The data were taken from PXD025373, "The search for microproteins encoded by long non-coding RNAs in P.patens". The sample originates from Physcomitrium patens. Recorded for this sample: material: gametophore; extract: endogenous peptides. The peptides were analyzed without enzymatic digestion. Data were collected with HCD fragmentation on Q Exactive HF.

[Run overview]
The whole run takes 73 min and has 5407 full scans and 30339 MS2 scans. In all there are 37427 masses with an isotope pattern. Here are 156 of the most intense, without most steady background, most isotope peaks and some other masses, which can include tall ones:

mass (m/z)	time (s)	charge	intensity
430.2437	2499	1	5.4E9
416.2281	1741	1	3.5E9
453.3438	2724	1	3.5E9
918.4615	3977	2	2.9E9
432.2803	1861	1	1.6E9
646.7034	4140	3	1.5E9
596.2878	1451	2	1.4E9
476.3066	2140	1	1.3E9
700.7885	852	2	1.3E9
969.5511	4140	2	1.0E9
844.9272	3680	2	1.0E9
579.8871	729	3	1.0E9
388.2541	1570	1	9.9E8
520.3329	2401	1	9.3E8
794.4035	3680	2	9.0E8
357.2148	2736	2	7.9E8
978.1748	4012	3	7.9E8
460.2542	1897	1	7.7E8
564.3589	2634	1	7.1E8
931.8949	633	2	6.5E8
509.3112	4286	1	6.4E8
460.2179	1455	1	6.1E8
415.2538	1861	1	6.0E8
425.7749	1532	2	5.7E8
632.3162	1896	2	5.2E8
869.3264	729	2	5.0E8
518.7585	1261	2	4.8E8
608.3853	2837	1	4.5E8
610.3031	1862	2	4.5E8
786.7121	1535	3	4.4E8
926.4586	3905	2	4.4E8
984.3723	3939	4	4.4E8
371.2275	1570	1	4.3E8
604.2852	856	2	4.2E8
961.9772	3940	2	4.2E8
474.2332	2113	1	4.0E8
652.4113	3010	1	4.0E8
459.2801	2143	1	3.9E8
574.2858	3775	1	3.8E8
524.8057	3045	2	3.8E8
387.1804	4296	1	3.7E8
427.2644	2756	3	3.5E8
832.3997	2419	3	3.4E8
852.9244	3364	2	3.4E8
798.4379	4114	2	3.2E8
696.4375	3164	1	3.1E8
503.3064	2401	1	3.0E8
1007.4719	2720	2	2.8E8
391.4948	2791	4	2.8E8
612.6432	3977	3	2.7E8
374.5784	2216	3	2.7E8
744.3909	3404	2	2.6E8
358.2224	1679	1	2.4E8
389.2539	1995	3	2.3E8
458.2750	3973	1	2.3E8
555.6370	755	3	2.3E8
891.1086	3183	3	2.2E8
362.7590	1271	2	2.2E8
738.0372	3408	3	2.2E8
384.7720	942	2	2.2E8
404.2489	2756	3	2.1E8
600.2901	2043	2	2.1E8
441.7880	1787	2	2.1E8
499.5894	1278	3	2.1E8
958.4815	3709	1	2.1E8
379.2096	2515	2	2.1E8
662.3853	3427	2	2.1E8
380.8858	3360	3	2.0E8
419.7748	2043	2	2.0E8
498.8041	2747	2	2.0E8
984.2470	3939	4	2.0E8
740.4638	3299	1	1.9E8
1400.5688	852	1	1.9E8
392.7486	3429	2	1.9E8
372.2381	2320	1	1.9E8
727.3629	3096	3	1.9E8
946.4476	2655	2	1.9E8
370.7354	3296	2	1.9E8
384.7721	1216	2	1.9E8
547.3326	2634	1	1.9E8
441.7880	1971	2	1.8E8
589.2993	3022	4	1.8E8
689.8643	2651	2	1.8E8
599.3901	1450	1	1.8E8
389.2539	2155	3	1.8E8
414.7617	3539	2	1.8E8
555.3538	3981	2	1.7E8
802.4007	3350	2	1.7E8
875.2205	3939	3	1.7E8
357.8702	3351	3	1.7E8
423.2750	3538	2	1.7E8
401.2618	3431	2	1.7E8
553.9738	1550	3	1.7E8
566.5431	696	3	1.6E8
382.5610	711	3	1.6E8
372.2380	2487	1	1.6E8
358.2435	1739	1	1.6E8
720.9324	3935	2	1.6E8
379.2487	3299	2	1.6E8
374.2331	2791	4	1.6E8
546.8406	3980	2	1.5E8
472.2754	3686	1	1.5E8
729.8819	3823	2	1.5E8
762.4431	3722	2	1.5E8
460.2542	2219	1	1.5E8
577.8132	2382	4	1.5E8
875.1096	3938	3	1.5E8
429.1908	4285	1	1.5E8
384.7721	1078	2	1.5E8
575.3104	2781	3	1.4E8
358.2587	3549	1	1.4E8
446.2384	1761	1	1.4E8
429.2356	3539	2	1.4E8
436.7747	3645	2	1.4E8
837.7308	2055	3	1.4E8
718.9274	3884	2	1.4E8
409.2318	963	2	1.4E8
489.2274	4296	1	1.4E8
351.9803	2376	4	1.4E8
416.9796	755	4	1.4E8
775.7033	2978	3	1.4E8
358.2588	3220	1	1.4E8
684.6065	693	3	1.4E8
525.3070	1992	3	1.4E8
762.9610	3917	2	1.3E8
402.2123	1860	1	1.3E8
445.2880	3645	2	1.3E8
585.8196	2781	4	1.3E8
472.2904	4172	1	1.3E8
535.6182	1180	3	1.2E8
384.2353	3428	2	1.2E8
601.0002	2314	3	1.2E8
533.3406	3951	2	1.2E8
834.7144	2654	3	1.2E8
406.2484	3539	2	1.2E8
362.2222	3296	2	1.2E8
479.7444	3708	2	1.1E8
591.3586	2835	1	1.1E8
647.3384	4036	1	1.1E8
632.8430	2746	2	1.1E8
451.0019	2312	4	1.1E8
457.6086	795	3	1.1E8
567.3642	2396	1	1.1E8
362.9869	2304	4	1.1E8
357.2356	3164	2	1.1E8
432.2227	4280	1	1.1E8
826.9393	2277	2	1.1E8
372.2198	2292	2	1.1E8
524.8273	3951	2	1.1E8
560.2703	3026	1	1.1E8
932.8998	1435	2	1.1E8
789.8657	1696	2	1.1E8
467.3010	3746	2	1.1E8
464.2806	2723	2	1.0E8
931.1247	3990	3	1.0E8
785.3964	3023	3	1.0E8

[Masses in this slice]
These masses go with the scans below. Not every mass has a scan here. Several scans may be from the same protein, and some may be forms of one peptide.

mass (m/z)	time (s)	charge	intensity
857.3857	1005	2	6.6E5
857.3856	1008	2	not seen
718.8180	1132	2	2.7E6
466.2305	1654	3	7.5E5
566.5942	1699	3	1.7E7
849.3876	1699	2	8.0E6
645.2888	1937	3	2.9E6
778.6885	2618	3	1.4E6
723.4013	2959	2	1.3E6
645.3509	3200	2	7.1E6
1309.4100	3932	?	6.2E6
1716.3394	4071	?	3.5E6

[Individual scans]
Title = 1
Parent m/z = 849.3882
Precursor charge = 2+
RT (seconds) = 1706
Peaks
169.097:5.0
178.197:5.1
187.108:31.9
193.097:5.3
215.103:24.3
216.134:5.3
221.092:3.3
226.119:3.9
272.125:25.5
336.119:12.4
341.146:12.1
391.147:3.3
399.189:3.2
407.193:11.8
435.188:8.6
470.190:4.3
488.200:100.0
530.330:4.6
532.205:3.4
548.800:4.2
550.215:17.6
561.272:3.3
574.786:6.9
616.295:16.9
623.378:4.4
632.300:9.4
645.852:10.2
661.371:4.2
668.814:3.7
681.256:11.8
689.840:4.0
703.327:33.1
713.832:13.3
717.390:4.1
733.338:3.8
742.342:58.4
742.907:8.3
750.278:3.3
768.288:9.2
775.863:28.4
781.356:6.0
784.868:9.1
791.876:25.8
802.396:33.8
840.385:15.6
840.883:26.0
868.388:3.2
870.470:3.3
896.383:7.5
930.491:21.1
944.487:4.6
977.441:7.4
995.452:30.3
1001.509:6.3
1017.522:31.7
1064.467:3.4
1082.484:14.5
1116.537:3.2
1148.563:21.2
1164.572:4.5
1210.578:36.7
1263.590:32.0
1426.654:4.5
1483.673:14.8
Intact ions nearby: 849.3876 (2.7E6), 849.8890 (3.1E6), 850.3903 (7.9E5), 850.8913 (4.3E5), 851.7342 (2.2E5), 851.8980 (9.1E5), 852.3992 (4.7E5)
Labelled peaks:
| m/z | ion |
|---|---|
| 169.10 | PA internal |
| 187.11 | a2 |
| 193.10 | GY-CO internal |
| 215.10 | b2 |
| 216.13 | SK internal |
| 221.09 | GY internal |
| 226.12 | PAG internal |
| 272.13 | b3 |
| 336.12 | GYD internal |
| 341.15 | PAGD internal |
| 391.15 | y4 |
| 407.19 | a4 |
| 435.19 | b4 |
| 470.19 | y5-H2O |
| 488.20 | y5 |
| 532.21 | b5-H2O |
| 550.22 | b5 |
| 574.79 | y11++ |
| 616.30 | y6 |
| 632.30 | y12++ |
| 681.26 | b6 |
| 689.84 | b13++ |
| 703.33 | y7 |
| 713.83 | y13++ |
| 733.34 | y14-H2O++ |
| 742.34 | y14++ |
| 750.28 | b7-H2O |
| 768.29 | b7 |
| 775.86 | b15++ |
| 791.88 | y15++ |
| 802.40 | y8 |
| 840.39 | parent-H2O++ |
| 840.88 | parent-NH3++ |
| 868.39 | a8 |
| 896.38 | b8 |
| 930.49 | y9 |
| 977.44 | b9-H2O |
| 995.45 | b9 |
| 1017.52 | y10 |
| 1064.47 | b10-H2O |
| 1082.48 | b10 |
| 1148.56 | y11 |
| 1210.58 | b11 |
| 1263.59 | y12 |
| 1426.65 | y13 |
| 1483.67 | y14 |
Ranking:
  DVGYDMSKVSKPAGDE, probability 99%

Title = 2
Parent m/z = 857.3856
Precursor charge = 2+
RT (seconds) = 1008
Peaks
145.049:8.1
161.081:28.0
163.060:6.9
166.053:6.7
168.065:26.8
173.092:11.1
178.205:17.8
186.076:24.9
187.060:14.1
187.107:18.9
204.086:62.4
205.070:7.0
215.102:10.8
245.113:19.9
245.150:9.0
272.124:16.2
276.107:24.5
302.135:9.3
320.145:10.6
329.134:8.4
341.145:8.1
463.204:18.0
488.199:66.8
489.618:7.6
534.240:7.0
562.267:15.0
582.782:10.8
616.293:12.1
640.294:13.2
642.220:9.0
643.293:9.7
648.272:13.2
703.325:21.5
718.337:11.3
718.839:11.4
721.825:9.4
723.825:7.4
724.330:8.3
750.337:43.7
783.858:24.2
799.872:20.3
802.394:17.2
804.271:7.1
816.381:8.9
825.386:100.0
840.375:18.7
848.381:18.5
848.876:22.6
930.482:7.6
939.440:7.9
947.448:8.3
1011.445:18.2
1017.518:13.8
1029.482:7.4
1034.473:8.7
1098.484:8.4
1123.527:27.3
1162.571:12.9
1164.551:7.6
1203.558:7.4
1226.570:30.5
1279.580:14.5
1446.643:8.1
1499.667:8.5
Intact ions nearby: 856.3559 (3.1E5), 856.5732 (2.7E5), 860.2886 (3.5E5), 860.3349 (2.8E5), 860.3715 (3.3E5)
Relative to scan 1, this peptide measures about 15.99 Da heavier. The peaks in common include scan 1's b2, b3, y5, y6, y7, y8, y9 and y10. Shifted by that mass, divided by the ion's charge: that scan's b9 to 1011.45, b10 to 1098.48, b11 to 1226.57, b15++ to 783.86, y11 to 1164.55.
Labelled peaks:
| m/z | ion |
|---|---|
| 187.11 | a2 |
| 215.10 | b2 |
| 272.12 | b3 |
| 341.15 | PAGD internal |
| 488.20 | y5 |
| 582.78 | y11++ |
| 616.29 | y6 |
| 640.29 | y12++ |
| 703.33 | y7 |
| 718.34 | y14-CH4SO++ |
| 718.84 | y14-CH4SO++ M+1 |
| 721.83 | y13++ |
| 750.34 | y14++ |
| 783.86 | b15++ |
| 799.87 | y15++ |
| 802.39 | y8 |
| 825.39 | parent-CH4SO++ |
| 848.38 | parent-H2O++ |
| 848.88 | parent-NH3++ |
| 930.48 | y9 |
| 947.45 | b9-CH4SO |
| 1011.45 | b9 |
| 1017.52 | y10 |
| 1034.47 | b10-CH4SO |
| 1098.48 | b10 |
| 1162.57 | b11-CH4SO |
| 1164.55 | y11 |
| 1226.57 | b11 |
| 1279.58 | y12 |
| 1499.67 | y14 |
Ranking:
  DVGYDM(+15.99)SKVSKPAGDE, probability 99%

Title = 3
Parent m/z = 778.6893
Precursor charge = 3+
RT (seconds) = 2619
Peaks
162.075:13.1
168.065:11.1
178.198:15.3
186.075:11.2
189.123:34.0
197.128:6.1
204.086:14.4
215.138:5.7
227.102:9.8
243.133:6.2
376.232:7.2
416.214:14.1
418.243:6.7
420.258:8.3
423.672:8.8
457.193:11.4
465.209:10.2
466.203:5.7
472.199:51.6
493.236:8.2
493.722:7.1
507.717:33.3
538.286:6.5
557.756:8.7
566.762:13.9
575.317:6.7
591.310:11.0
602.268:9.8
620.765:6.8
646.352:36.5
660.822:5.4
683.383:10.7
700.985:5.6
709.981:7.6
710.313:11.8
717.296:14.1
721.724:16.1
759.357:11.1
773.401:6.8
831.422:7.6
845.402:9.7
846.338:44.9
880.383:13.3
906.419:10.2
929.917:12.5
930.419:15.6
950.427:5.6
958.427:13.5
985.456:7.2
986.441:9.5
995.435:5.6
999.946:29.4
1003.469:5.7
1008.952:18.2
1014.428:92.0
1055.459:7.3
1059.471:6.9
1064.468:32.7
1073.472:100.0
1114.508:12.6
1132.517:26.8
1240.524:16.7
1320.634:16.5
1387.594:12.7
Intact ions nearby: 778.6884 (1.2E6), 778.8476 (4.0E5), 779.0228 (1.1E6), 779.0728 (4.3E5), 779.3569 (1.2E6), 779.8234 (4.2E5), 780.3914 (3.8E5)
Labelled peaks:
| m/z | ion |
|---|---|
| 189.12 | y2 |
| 215.14 | EI-CO internal |
| 227.10 | EP internal |
| 243.13 | EI internal |
| 423.67 | b7++ |
| 465.21 | b4 |
| 472.20 | b8++ |
| 507.72 | b9++ |
| 602.27 | b5 |
| 620.77 | b11++ |
| 660.82 | y12++ |
| 717.30 | b6 |
| 846.34 | b7 |
| 880.38 | b15++ |
| 929.92 | b16++ |
| 930.42 | b16++ M+1 |
| 958.43 | b17++ |
| 999.95 | b18-H2O++ |
| 1008.95 | b18++ |
| 1014.43 | b9 |
| 1064.47 | b19-H2O++ |
| 1073.47 | b19++ |
| 1240.52 | b11 |
| 1320.63 | y12 |
| 1387.59 | b12 |
Ranking:
  (+42.01)-ADVHHDEPAPEFKEDVGTEIG, probability 99%

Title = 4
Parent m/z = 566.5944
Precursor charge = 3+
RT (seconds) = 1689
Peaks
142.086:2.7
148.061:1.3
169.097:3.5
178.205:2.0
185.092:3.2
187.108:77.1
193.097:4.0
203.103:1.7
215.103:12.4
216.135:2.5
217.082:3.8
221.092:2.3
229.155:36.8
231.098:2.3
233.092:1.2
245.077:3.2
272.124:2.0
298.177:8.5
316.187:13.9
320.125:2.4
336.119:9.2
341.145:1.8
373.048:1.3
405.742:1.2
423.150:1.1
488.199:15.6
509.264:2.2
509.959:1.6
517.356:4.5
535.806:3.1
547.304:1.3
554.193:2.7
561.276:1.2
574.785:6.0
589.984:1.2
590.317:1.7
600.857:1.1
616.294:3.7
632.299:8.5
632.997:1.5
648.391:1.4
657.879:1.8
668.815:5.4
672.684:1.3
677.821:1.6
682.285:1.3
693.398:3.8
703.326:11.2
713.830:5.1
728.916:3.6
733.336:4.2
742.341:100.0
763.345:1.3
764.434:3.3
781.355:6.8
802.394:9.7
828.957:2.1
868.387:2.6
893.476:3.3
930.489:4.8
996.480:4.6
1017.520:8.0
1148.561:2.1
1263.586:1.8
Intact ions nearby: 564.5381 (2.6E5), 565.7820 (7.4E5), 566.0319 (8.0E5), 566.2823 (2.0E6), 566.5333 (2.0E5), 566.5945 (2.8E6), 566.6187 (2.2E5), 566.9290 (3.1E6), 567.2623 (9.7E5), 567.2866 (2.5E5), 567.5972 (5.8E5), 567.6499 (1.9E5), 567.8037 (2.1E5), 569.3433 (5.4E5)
Same neutral mass as scan 1, at another charge and at about the same time. Shared peaks include that scan's y9, y10, y11, y11++, y12, y12++, y13++ and y14++.
Labelled peaks:
| m/z | ion |
|---|---|
| 148.06 | y1 |
| 169.10 | PA internal |
| 187.11 | a2 |
| 193.10 | GY-CO internal |
| 215.10 | b2 |
| 216.14 | SK internal |
| 221.09 | GY internal |
| 245.08 | y2-H2O |
| 272.12 | b3 |
| 336.12 | GYD internal |
| 341.15 | PAGD internal |
| 488.20 | y5 |
| 509.26 | y10++ |
| 574.79 | y11++ |
| 616.29 | y6 |
| 632.30 | y12++ |
| 703.33 | y7 |
| 713.83 | y13++ |
| 733.34 | y14-H2O++ |
| 742.34 | y14++ |
| 802.39 | y8 |
| 930.49 | y9 |
| 1017.52 | y10 |
| 1148.56 | y11 |
| 1263.59 | y12 |
Ranking:
  DVGYDMSKVSKPAGDE, probability 99%

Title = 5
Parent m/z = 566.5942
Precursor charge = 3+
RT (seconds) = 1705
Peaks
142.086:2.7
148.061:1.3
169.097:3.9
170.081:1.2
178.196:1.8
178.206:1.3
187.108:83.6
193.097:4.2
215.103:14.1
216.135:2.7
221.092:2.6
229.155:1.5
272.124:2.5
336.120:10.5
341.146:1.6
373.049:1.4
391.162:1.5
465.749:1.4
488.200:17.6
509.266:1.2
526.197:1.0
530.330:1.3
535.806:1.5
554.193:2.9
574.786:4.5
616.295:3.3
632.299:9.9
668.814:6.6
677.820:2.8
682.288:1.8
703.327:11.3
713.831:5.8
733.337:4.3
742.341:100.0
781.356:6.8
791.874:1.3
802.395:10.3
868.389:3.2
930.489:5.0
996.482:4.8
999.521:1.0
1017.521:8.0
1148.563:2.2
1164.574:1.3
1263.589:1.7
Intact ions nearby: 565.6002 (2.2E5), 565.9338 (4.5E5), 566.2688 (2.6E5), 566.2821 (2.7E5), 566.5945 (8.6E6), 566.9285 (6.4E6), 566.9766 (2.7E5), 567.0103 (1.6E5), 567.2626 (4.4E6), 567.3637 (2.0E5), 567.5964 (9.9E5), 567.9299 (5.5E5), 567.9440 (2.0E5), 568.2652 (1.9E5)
Same precursor as scan 4 and at about the same time. Shared peaks include scan 4's y10, y10++, y11, y11++, y12, y12++, y13++ and y14++.
Labelled peaks:
| m/z | ion |
|---|---|
| 148.06 | y1 |
| 169.10 | PA internal |
| 187.11 | a2 |
| 193.10 | GY-CO internal |
| 215.10 | b2 |
| 216.14 | SK internal |
| 221.09 | GY internal |
| 272.12 | b3 |
| 336.12 | GYD internal |
| 341.15 | PAGD internal |
| 465.75 | y9++ |
| 488.20 | y5 |
| 509.27 | y10++ |
| 574.79 | y11++ |
| 616.30 | y6 |
| 632.30 | y12++ |
| 703.33 | y7 |
| 713.83 | y13++ |
| 733.34 | y14-H2O++ |
| 742.34 | y14++ |
| 791.87 | y15++ |
| 802.40 | y8 |
| 930.49 | y9 |
| 999.52 | y10-H2O |
| 1017.52 | y10 |
| 1148.56 | y11 |
| 1263.59 | y12 |
Ranking:
  DVGYDMSKVSKPAGDE, probability 99%

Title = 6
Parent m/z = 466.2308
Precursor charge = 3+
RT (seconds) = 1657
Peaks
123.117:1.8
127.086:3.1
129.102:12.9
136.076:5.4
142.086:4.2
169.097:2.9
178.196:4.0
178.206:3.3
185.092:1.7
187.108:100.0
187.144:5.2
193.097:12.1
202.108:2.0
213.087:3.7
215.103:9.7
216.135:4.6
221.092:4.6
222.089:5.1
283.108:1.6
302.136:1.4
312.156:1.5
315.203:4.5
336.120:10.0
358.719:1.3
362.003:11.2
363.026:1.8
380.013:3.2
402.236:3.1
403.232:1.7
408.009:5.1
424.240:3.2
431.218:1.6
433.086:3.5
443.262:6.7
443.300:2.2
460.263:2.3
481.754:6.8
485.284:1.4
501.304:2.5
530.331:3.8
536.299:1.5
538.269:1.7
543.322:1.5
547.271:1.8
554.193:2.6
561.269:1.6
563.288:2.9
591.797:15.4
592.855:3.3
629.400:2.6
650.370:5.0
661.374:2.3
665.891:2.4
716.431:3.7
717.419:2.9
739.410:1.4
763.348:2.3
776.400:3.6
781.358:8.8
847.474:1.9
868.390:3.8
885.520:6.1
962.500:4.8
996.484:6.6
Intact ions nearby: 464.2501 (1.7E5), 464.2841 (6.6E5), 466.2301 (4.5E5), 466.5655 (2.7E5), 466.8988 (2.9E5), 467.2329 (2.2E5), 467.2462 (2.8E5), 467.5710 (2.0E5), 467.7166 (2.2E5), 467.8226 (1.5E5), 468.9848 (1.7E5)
Against scan 5, this peptide measures about 301.09 Da lighter. Shared peaks include scan 5's b2. Moved by the same mass: that scan's y5 to 187.11 (y2 here), y6 to 315.20 (y3 here), y7 to 402.24 (y4 here), y8 to 501.30 (y5 here), y9 to 629.40 (y6 here).
Labelled peaks:
| m/z | ion |
|---|---|
| 136.08 | imm(Y) |
| 169.10 | y2-H2O |
| 187.11 | y2 |
| 193.10 | GY-CO internal |
| 215.10 | b2 |
| 216.14 | SK internal |
| 221.09 | GY internal |
| 315.20 | y3 |
| 336.12 | GYD internal |
| 358.72 | y7++ |
| 402.24 | y4 |
| 424.24 | y8++ |
| 443.30 | KVSK internal |
| 481.75 | y9++ |
| 501.30 | y5 |
| 563.29 | y10++ |
| 591.80 | y11++ |
| 629.40 | y6 |
| 716.43 | y7 |
| 847.47 | y8 |
| 962.50 | y9 |
Ranking:
  DVGYDMSKVSKPA, probability 99%

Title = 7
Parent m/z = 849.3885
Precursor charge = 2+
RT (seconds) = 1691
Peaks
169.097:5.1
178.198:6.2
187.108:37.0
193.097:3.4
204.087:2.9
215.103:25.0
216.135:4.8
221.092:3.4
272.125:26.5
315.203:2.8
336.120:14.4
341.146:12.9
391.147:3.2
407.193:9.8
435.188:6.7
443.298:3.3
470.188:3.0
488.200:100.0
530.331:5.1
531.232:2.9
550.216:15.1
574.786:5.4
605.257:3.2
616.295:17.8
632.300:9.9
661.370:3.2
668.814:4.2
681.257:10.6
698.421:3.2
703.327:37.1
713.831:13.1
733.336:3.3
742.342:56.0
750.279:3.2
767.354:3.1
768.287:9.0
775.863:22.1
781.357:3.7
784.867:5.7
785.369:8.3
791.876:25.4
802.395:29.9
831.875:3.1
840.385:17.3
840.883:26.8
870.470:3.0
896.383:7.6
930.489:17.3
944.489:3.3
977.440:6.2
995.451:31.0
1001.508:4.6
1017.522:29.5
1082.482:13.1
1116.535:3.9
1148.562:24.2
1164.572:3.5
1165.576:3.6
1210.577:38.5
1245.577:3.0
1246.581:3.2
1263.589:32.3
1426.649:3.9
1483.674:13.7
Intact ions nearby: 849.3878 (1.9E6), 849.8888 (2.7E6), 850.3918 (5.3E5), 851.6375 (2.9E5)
Same precursor as scan 1 and at about the same time. Shared peaks include that scan's y11++, y12, y12++, y13, y13++, y14, y14++ and y15++.
Labelled peaks:
| m/z | ion |
|---|---|
| 169.10 | PA internal |
| 187.11 | a2 |
| 193.10 | GY-CO internal |
| 215.10 | b2 |
| 216.14 | SK internal |
| 221.09 | GY internal |
| 272.13 | b3 |
| 315.20 | SKV internal |
| 336.12 | GYD internal |
| 341.15 | PAGD internal |
| 391.15 | y4 |
| 407.19 | a4 |
| 435.19 | b4 |
| 443.30 | KVSK internal |
| 470.19 | y5-H2O |
| 488.20 | y5 |
| 550.22 | b5 |
| 574.79 | y11++ |
| 616.30 | y6 |
| 632.30 | y12++ |
| 681.26 | b6 |
| 703.33 | y7 |
| 713.83 | y13++ |
| 733.34 | y14-H2O++ |
| 742.34 | y14++ |
| 750.28 | b7-H2O |
| 767.35 | b15-NH3++ |
| 768.29 | b7 |
| 775.86 | b15++ |
| 785.37 | y8-NH3 |
| 791.88 | y15++ |
| 802.40 | y8 |
| 840.39 | parent-H2O++ |
| 840.88 | parent-NH3++ |
| 896.38 | b8 |
| 930.49 | y9 |
| 977.44 | b9-H2O |
| 995.45 | b9 |
| 1017.52 | y10 |
| 1082.48 | b10 |
| 1148.56 | y11 |
| 1210.58 | b11 |
| 1245.58 | y12-H2O |
| 1246.58 | y12-H2O M+1 |
| 1263.59 | y12 |
| 1426.65 | y13 |
| 1483.67 | y14 |
Ranking:
  DVGYDMSKVSKPAGDE, probability 99%

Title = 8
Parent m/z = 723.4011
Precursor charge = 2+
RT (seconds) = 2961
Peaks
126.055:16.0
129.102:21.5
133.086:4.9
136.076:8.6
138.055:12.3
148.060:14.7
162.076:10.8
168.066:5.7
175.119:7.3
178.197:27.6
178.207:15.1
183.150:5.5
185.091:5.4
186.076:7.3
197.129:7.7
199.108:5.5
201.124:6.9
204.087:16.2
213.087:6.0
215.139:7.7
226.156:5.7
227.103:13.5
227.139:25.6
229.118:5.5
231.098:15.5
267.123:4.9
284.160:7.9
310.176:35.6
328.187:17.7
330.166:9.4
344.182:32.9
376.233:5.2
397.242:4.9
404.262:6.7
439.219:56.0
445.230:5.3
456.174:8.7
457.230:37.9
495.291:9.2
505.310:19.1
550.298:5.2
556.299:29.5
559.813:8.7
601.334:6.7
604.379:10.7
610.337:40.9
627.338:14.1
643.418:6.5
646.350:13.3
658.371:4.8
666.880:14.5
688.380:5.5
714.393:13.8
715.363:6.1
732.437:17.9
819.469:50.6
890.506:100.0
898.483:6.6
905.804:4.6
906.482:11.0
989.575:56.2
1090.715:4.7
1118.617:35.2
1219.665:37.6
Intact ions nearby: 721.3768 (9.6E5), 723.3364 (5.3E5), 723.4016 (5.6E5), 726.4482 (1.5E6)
Labelled peaks:
| m/z | ion |
|---|---|
| 175.12 | y1 |
| 197.13 | IT-H2O internal |
| 201.12 | VT internal |
| 213.09 | TE-H2O internal |
| 215.14 | IT internal |
| 227.14 | b2 |
| 229.12 | EV internal |
| 231.10 | TE internal |
| 310.18 | b3-H2O |
| 328.19 | b3 |
| 330.17 | TEV internal |
| 344.18 | ITE internal |
| 404.26 | y3 |
| 439.22 | b4-H2O |
| 457.23 | b4 |
| 495.29 | y9++ |
| 505.31 | y4 |
| 556.30 | b5 |
| 559.81 | y10++ |
| 601.33 | y11-H2O++ |
| 604.38 | y5 |
| 610.34 | y11++ |
| 627.34 | b6 |
| 658.37 | y12-NH3++ |
| 666.88 | y12++ |
| 714.39 | parent-H2O++ |
| 732.44 | y6 |
| 819.47 | y7 |
| 890.51 | y8 |
| 989.58 | y9 |
| 1118.62 | y10 |
| 1219.67 | y11 |
Ranking:
  (+42.01)-AITEVASQVTTKR, probability 99%

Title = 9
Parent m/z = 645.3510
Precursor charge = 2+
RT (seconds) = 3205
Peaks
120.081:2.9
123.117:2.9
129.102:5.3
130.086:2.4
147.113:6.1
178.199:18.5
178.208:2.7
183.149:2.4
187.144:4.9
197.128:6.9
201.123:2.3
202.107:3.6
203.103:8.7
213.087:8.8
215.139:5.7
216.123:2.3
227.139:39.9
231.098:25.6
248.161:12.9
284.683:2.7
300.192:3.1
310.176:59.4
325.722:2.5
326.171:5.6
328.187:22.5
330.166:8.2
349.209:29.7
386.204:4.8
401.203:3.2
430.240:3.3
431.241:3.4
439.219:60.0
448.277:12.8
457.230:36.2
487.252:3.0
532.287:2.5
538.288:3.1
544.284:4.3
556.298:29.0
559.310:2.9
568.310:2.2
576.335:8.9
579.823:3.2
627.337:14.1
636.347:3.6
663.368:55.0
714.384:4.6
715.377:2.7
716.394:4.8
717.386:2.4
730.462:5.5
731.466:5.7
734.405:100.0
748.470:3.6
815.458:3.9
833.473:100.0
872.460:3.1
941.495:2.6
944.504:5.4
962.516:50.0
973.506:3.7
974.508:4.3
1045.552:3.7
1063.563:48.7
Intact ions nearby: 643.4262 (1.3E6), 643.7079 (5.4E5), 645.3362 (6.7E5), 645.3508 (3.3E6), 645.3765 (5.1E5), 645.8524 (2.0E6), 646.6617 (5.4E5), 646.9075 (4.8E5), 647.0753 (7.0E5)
Against scan 8, this peptide measures about 156.10 Da lighter. Recurring here: scan 8's b2, b3, b4, b5 and b6. Moved by the same mass: that scan's y3 to 248.16 (y2 here), y4 to 349.21 (y3 here), y5 to 448.28 (y4 here), y6 to 576.34 (y5 here), y7 to 663.37 (y6 here).
Labelled peaks:
| m/z | ion |
|---|---|
| 129.10 | y1-H2O |
| 130.09 | y1-NH3 |
| 147.11 | y1 |
| 187.14 | IT-CO internal |
| 197.13 | IT-H2O internal |
| 201.12 | VT internal |
| 203.10 | TT internal |
| 213.09 | TE-H2O internal |
| 215.14 | IT internal |
| 227.14 | b2 |
| 231.10 | TE internal |
| 248.16 | y2 |
| 300.19 | a3 |
| 310.18 | b3-H2O |
| 328.19 | b3 |
| 330.17 | TEV internal |
| 349.21 | y3 |
| 386.20 | VASQ internal |
| 401.20 | TEVA internal |
| 439.22 | b4-H2O |
| 448.28 | y4 |
| 457.23 | b4 |
| 532.29 | y10++ |
| 538.29 | b5-H2O |
| 556.30 | b5 |
| 559.31 | y5-NH3 |
| 576.34 | y5 |
| 579.82 | y11-H2O++ |
| 627.34 | b6 |
| 636.35 | parent-H2O++ |
| 663.37 | y6 |
| 716.39 | y7-H2O |
| 734.41 | y7 |
| 815.46 | y8-H2O |
| 833.47 | y8 |
| 941.50 | b9 |
| 944.50 | y9-H2O |
| 962.52 | y9 |
| 1045.55 | y10-H2O |
| 1063.56 | y10 |
Ranking:
  (+42.01)-AITEVASQVTTK, probability 99%

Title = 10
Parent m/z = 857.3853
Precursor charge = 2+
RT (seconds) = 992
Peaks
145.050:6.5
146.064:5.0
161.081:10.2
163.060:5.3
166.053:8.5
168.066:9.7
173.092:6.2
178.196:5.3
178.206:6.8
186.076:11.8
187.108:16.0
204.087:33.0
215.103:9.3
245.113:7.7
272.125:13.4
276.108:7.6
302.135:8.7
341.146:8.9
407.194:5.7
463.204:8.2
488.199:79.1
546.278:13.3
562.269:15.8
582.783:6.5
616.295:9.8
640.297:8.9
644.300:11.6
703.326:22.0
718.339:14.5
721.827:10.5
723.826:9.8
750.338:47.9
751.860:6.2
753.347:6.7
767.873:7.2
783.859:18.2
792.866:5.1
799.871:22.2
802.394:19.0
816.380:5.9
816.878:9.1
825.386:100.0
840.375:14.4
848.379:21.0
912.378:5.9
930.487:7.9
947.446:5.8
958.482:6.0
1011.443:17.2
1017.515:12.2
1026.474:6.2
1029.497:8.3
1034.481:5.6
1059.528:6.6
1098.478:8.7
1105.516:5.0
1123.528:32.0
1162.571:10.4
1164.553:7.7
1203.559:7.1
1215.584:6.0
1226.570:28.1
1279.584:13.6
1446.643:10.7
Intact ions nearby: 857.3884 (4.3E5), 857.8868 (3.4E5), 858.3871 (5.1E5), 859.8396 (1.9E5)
Same precursor as scan 2 and at about the same time. Recurring here: scan 2's y10, y11, y11++, y12, y12++, y13++, y14++ and y15++.
Labelled peaks:
| m/z | ion |
|---|---|
| 187.11 | a2 |
| 215.10 | b2 |
| 272.13 | b3 |
| 341.15 | PAGD internal |
| 488.20 | y5 |
| 582.78 | y11++ |
| 616.30 | y6 |
| 640.30 | y12++ |
| 703.33 | y7 |
| 718.34 | y14-CH4SO++ |
| 721.83 | y13++ |
| 750.34 | y14++ |
| 767.87 | y15-CH4SO++ |
| 783.86 | b15++ |
| 799.87 | y15++ |
| 802.39 | y8 |
| 825.39 | parent-CH4SO++ |
| 848.38 | parent-H2O++ |
| 912.38 | b8 |
| 930.49 | y9 |
| 947.45 | b9-CH4SO |
| 1011.44 | b9 |
| 1017.52 | y10 |
| 1034.48 | b10-CH4SO |
| 1098.48 | b10 |
| 1162.57 | b11-CH4SO |
| 1164.55 | y11 |
| 1215.58 | y12-CH4SO |
| 1226.57 | b11 |
| 1279.58 | y12 |
Ranking:
  DVGYDM(+15.99)SKVSKPAGDE, probability 99%

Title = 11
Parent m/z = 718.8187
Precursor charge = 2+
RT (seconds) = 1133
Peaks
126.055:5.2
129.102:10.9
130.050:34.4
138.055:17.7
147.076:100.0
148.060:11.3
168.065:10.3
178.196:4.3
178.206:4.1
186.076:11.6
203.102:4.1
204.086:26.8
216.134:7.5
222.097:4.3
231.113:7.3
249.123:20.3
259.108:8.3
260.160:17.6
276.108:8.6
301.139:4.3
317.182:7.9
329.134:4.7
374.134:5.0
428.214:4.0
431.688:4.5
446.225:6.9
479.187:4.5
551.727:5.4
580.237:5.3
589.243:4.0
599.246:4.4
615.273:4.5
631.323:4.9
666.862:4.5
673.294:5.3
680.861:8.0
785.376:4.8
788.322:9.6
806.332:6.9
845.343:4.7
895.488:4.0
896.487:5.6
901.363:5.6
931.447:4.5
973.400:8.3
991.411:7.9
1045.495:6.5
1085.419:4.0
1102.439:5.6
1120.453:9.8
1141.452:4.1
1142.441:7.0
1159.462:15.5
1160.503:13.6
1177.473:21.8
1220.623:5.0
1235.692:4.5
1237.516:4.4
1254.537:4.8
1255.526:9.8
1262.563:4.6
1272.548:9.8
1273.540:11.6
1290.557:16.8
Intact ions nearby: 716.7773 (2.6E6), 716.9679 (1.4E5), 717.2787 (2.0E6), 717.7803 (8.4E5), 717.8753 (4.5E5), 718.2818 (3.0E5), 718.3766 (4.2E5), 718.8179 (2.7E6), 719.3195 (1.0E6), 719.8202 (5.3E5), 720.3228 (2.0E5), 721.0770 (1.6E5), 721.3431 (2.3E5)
Labelled peaks:
| m/z | ion |
|---|---|
| 130.05 | y1-NH3 |
| 147.08 | y1 |
| 249.12 | a2 |
| 259.11 | b2-H2O |
| 260.16 | y2 |
| 317.18 | y3 |
| 374.13 | b3-H2O |
| 428.21 | y4-H2O |
| 446.23 | y4 |
| 551.73 | b10-H2O++ |
| 580.24 | b11-H2O++ |
| 589.24 | b11++ |
| 673.29 | b6-H2O |
| 788.32 | b7-H2O |
| 806.33 | b7 |
| 845.34 | b8-H2O |
| 931.45 | y9 |
| 973.40 | b9-H2O |
| 991.41 | b9 |
| 1045.50 | y10 |
| 1102.44 | b10-H2O |
| 1120.45 | b10 |
| 1159.46 | b11-H2O |
| 1177.47 | b11 |
| 1262.56 | a12 |
| 1272.55 | b12-H2O |
| 1273.54 | b12-NH3 |
| 1290.56 | b12 |
Ranking:
  EFDNKGDGQEGLQ, probability 99%

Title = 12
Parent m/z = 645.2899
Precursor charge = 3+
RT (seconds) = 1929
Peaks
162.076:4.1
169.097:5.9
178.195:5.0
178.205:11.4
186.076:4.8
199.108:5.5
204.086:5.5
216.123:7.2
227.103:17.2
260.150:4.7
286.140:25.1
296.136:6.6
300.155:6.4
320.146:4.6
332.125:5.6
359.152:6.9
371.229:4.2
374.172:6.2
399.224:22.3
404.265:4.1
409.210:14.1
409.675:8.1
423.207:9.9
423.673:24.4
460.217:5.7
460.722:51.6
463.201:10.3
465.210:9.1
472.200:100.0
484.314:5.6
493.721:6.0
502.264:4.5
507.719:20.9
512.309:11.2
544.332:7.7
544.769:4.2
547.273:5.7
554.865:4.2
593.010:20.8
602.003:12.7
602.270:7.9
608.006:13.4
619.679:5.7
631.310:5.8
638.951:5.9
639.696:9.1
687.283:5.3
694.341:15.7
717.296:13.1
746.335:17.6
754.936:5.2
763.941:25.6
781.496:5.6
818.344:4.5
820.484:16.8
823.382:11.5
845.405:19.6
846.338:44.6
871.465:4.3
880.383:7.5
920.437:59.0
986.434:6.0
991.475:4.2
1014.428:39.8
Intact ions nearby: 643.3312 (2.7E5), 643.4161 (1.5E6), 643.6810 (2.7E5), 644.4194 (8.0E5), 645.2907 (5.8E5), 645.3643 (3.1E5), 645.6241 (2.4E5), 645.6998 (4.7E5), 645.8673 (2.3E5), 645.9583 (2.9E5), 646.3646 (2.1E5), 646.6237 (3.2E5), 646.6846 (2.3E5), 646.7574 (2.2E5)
Relative to scan 3, this peptide measures about 400.20 Da lighter. The peaks in common include scan 3's b5, b6, b7, b7++, b8++, b9, b9++ and b15++. Moved by the same mass, divided by the ion's charge: that scan's y12 to 920.44 (y8 here), y12++ to 460.72 (y8++ here).
Labelled peaks:
| m/z | ion |
|---|---|
| 169.10 | PA internal |
| 199.11 | EP-CO internal |
| 227.10 | EP internal |
| 300.16 | a3 |
| 359.15 | b6++ |
| 374.17 | PEF internal |
| 423.67 | b7++ |
| 460.72 | y8++ |
| 465.21 | b4 |
| 472.20 | b8++ |
| 502.26 | PEFK internal |
| 507.72 | b9++ |
| 544.77 | y10++ |
| 547.27 | y5 |
| 602.27 | b5 |
| 631.31 | PEFKE internal |
| 694.34 | y6 |
| 717.30 | b6 |
| 746.34 | PEFKED internal |
| 818.34 | a7 |
| 823.38 | y7 |
| 846.34 | b7 |
| 880.38 | b15++ |
| 920.44 | y8 |
| 986.43 | a9 |
| 991.48 | y9 |
| 1014.43 | b9 |
Ranking:
  (+42.01)-ADVHHDEPAPEFKEDVG, probability 99%

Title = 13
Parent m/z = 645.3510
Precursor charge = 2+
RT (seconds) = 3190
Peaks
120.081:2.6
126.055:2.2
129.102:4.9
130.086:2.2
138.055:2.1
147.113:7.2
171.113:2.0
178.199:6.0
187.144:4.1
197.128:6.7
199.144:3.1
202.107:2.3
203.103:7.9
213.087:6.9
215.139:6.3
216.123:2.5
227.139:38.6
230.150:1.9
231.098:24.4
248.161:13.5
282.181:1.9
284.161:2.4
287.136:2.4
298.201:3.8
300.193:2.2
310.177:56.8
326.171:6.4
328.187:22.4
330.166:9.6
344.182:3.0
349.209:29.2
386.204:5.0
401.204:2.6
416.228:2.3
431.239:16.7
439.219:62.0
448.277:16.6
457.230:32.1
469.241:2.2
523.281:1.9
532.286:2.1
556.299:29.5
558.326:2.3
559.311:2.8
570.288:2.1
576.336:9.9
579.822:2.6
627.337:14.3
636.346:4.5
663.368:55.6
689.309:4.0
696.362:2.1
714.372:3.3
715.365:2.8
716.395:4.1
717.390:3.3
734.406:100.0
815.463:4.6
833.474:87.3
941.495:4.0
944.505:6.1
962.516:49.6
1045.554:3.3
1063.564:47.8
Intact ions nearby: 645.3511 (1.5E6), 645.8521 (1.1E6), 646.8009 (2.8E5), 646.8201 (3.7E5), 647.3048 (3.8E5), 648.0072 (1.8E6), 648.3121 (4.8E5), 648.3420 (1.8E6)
The same precursor as scan 9 and at about the same time. The peaks in common include scan 9's y4, y5, y6, y7, y8, y9, y10 and y10++.
Labelled peaks:
| m/z | ion |
|---|---|
| 129.10 | y1-H2O |
| 130.09 | y1-NH3 |
| 147.11 | y1 |
| 171.11 | VA internal |
| 187.14 | IT-CO internal |
| 197.13 | IT-H2O internal |
| 199.14 | a2 |
| 203.10 | TT internal |
| 213.09 | TE-H2O internal |
| 215.14 | IT internal |
| 227.14 | b2 |
| 230.15 | y2-H2O |
| 231.10 | TE internal |
| 248.16 | y2 |
| 287.14 | ASQ internal |
| 300.19 | a3 |
| 310.18 | b3-H2O |
| 326.17 | ITE-H2O internal |
| 328.19 | b3 |
| 330.17 | TEV internal |
| 344.18 | ITE internal |
| 349.21 | y3 |
| 386.20 | VASQ internal |
| 401.20 | TEVA internal |
| 439.22 | b4-H2O |
| 448.28 | y4 |
| 457.23 | b4 |
| 523.28 | y10-H2O++ |
| 532.29 | y10++ |
| 556.30 | b5 |
| 558.33 | y5-H2O |
| 559.31 | y5-NH3 |
| 576.34 | y5 |
| 579.82 | y11-H2O++ |
| 627.34 | b6 |
| 636.35 | parent-H2O++ |
| 663.37 | y6 |
| 696.36 | b7-H2O |
| 714.37 | b7 |
| 716.40 | y7-H2O |
| 734.41 | y7 |
| 815.46 | y8-H2O |
| 833.47 | y8 |
| 941.50 | b9 |
| 944.51 | y9-H2O |
| 962.52 | y9 |
| 1045.55 | y10-H2O |
| 1063.56 | y10 |
Ranking:
  (+42.01)-AITEVASQVTTK, probability 99%

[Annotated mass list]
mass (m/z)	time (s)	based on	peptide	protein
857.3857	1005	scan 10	DVGYDM(+15.99)SKVSKPAGDE	Uncharacterized protein (A9U2E8)
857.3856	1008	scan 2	DVGYDM(+15.99)SKVSKPAGDE	Uncharacterized protein (A9U2E8)
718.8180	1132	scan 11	EFDNKGDGQEGLQ	Uncharacterized protein (A9U2E8)
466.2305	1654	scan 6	DVGYDMSKVSKPA	Uncharacterized protein (A9U2E8)
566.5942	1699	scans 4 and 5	DVGYDMSKVSKPAGDE	Uncharacterized protein (A9U2E8)
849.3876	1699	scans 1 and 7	DVGYDMSKVSKPAGDE	Uncharacterized protein (A9U2E8)
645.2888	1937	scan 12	(+42.01)-ADVHHDEPAPEFKEDVG	Eukaryotic translation initiation factor 2 subunit beta (A9TPF7)
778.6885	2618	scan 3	(+42.01)-ADVHHDEPAPEFKEDVGTEIG	Eukaryotic translation initiation factor 2 subunit beta (A9TPF7)
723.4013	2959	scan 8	(+42.01)-AITEVASQVTTKR	Uncharacterized protein (A9U2E8)
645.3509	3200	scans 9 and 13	(+42.01)-AITEVASQVTTK	Uncharacterized protein (A9U2E8)
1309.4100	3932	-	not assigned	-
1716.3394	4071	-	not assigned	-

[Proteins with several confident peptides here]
- Scans 1, 2, 4, 5, 6, 7, 8, 9, 10, 11 and 13: 5 peptides of Uncharacterized protein (PHYPA_012035, A9U2E8). These scans cover residues 2-14 and 106-134 of its 134 residues.
- Scans 3 and 12: 2 peptides of Eukaryotic translation initiation factor 2 subunit beta (LOC112278435, A9TPF7). These scans cover residues 2-22 of its 272 residues.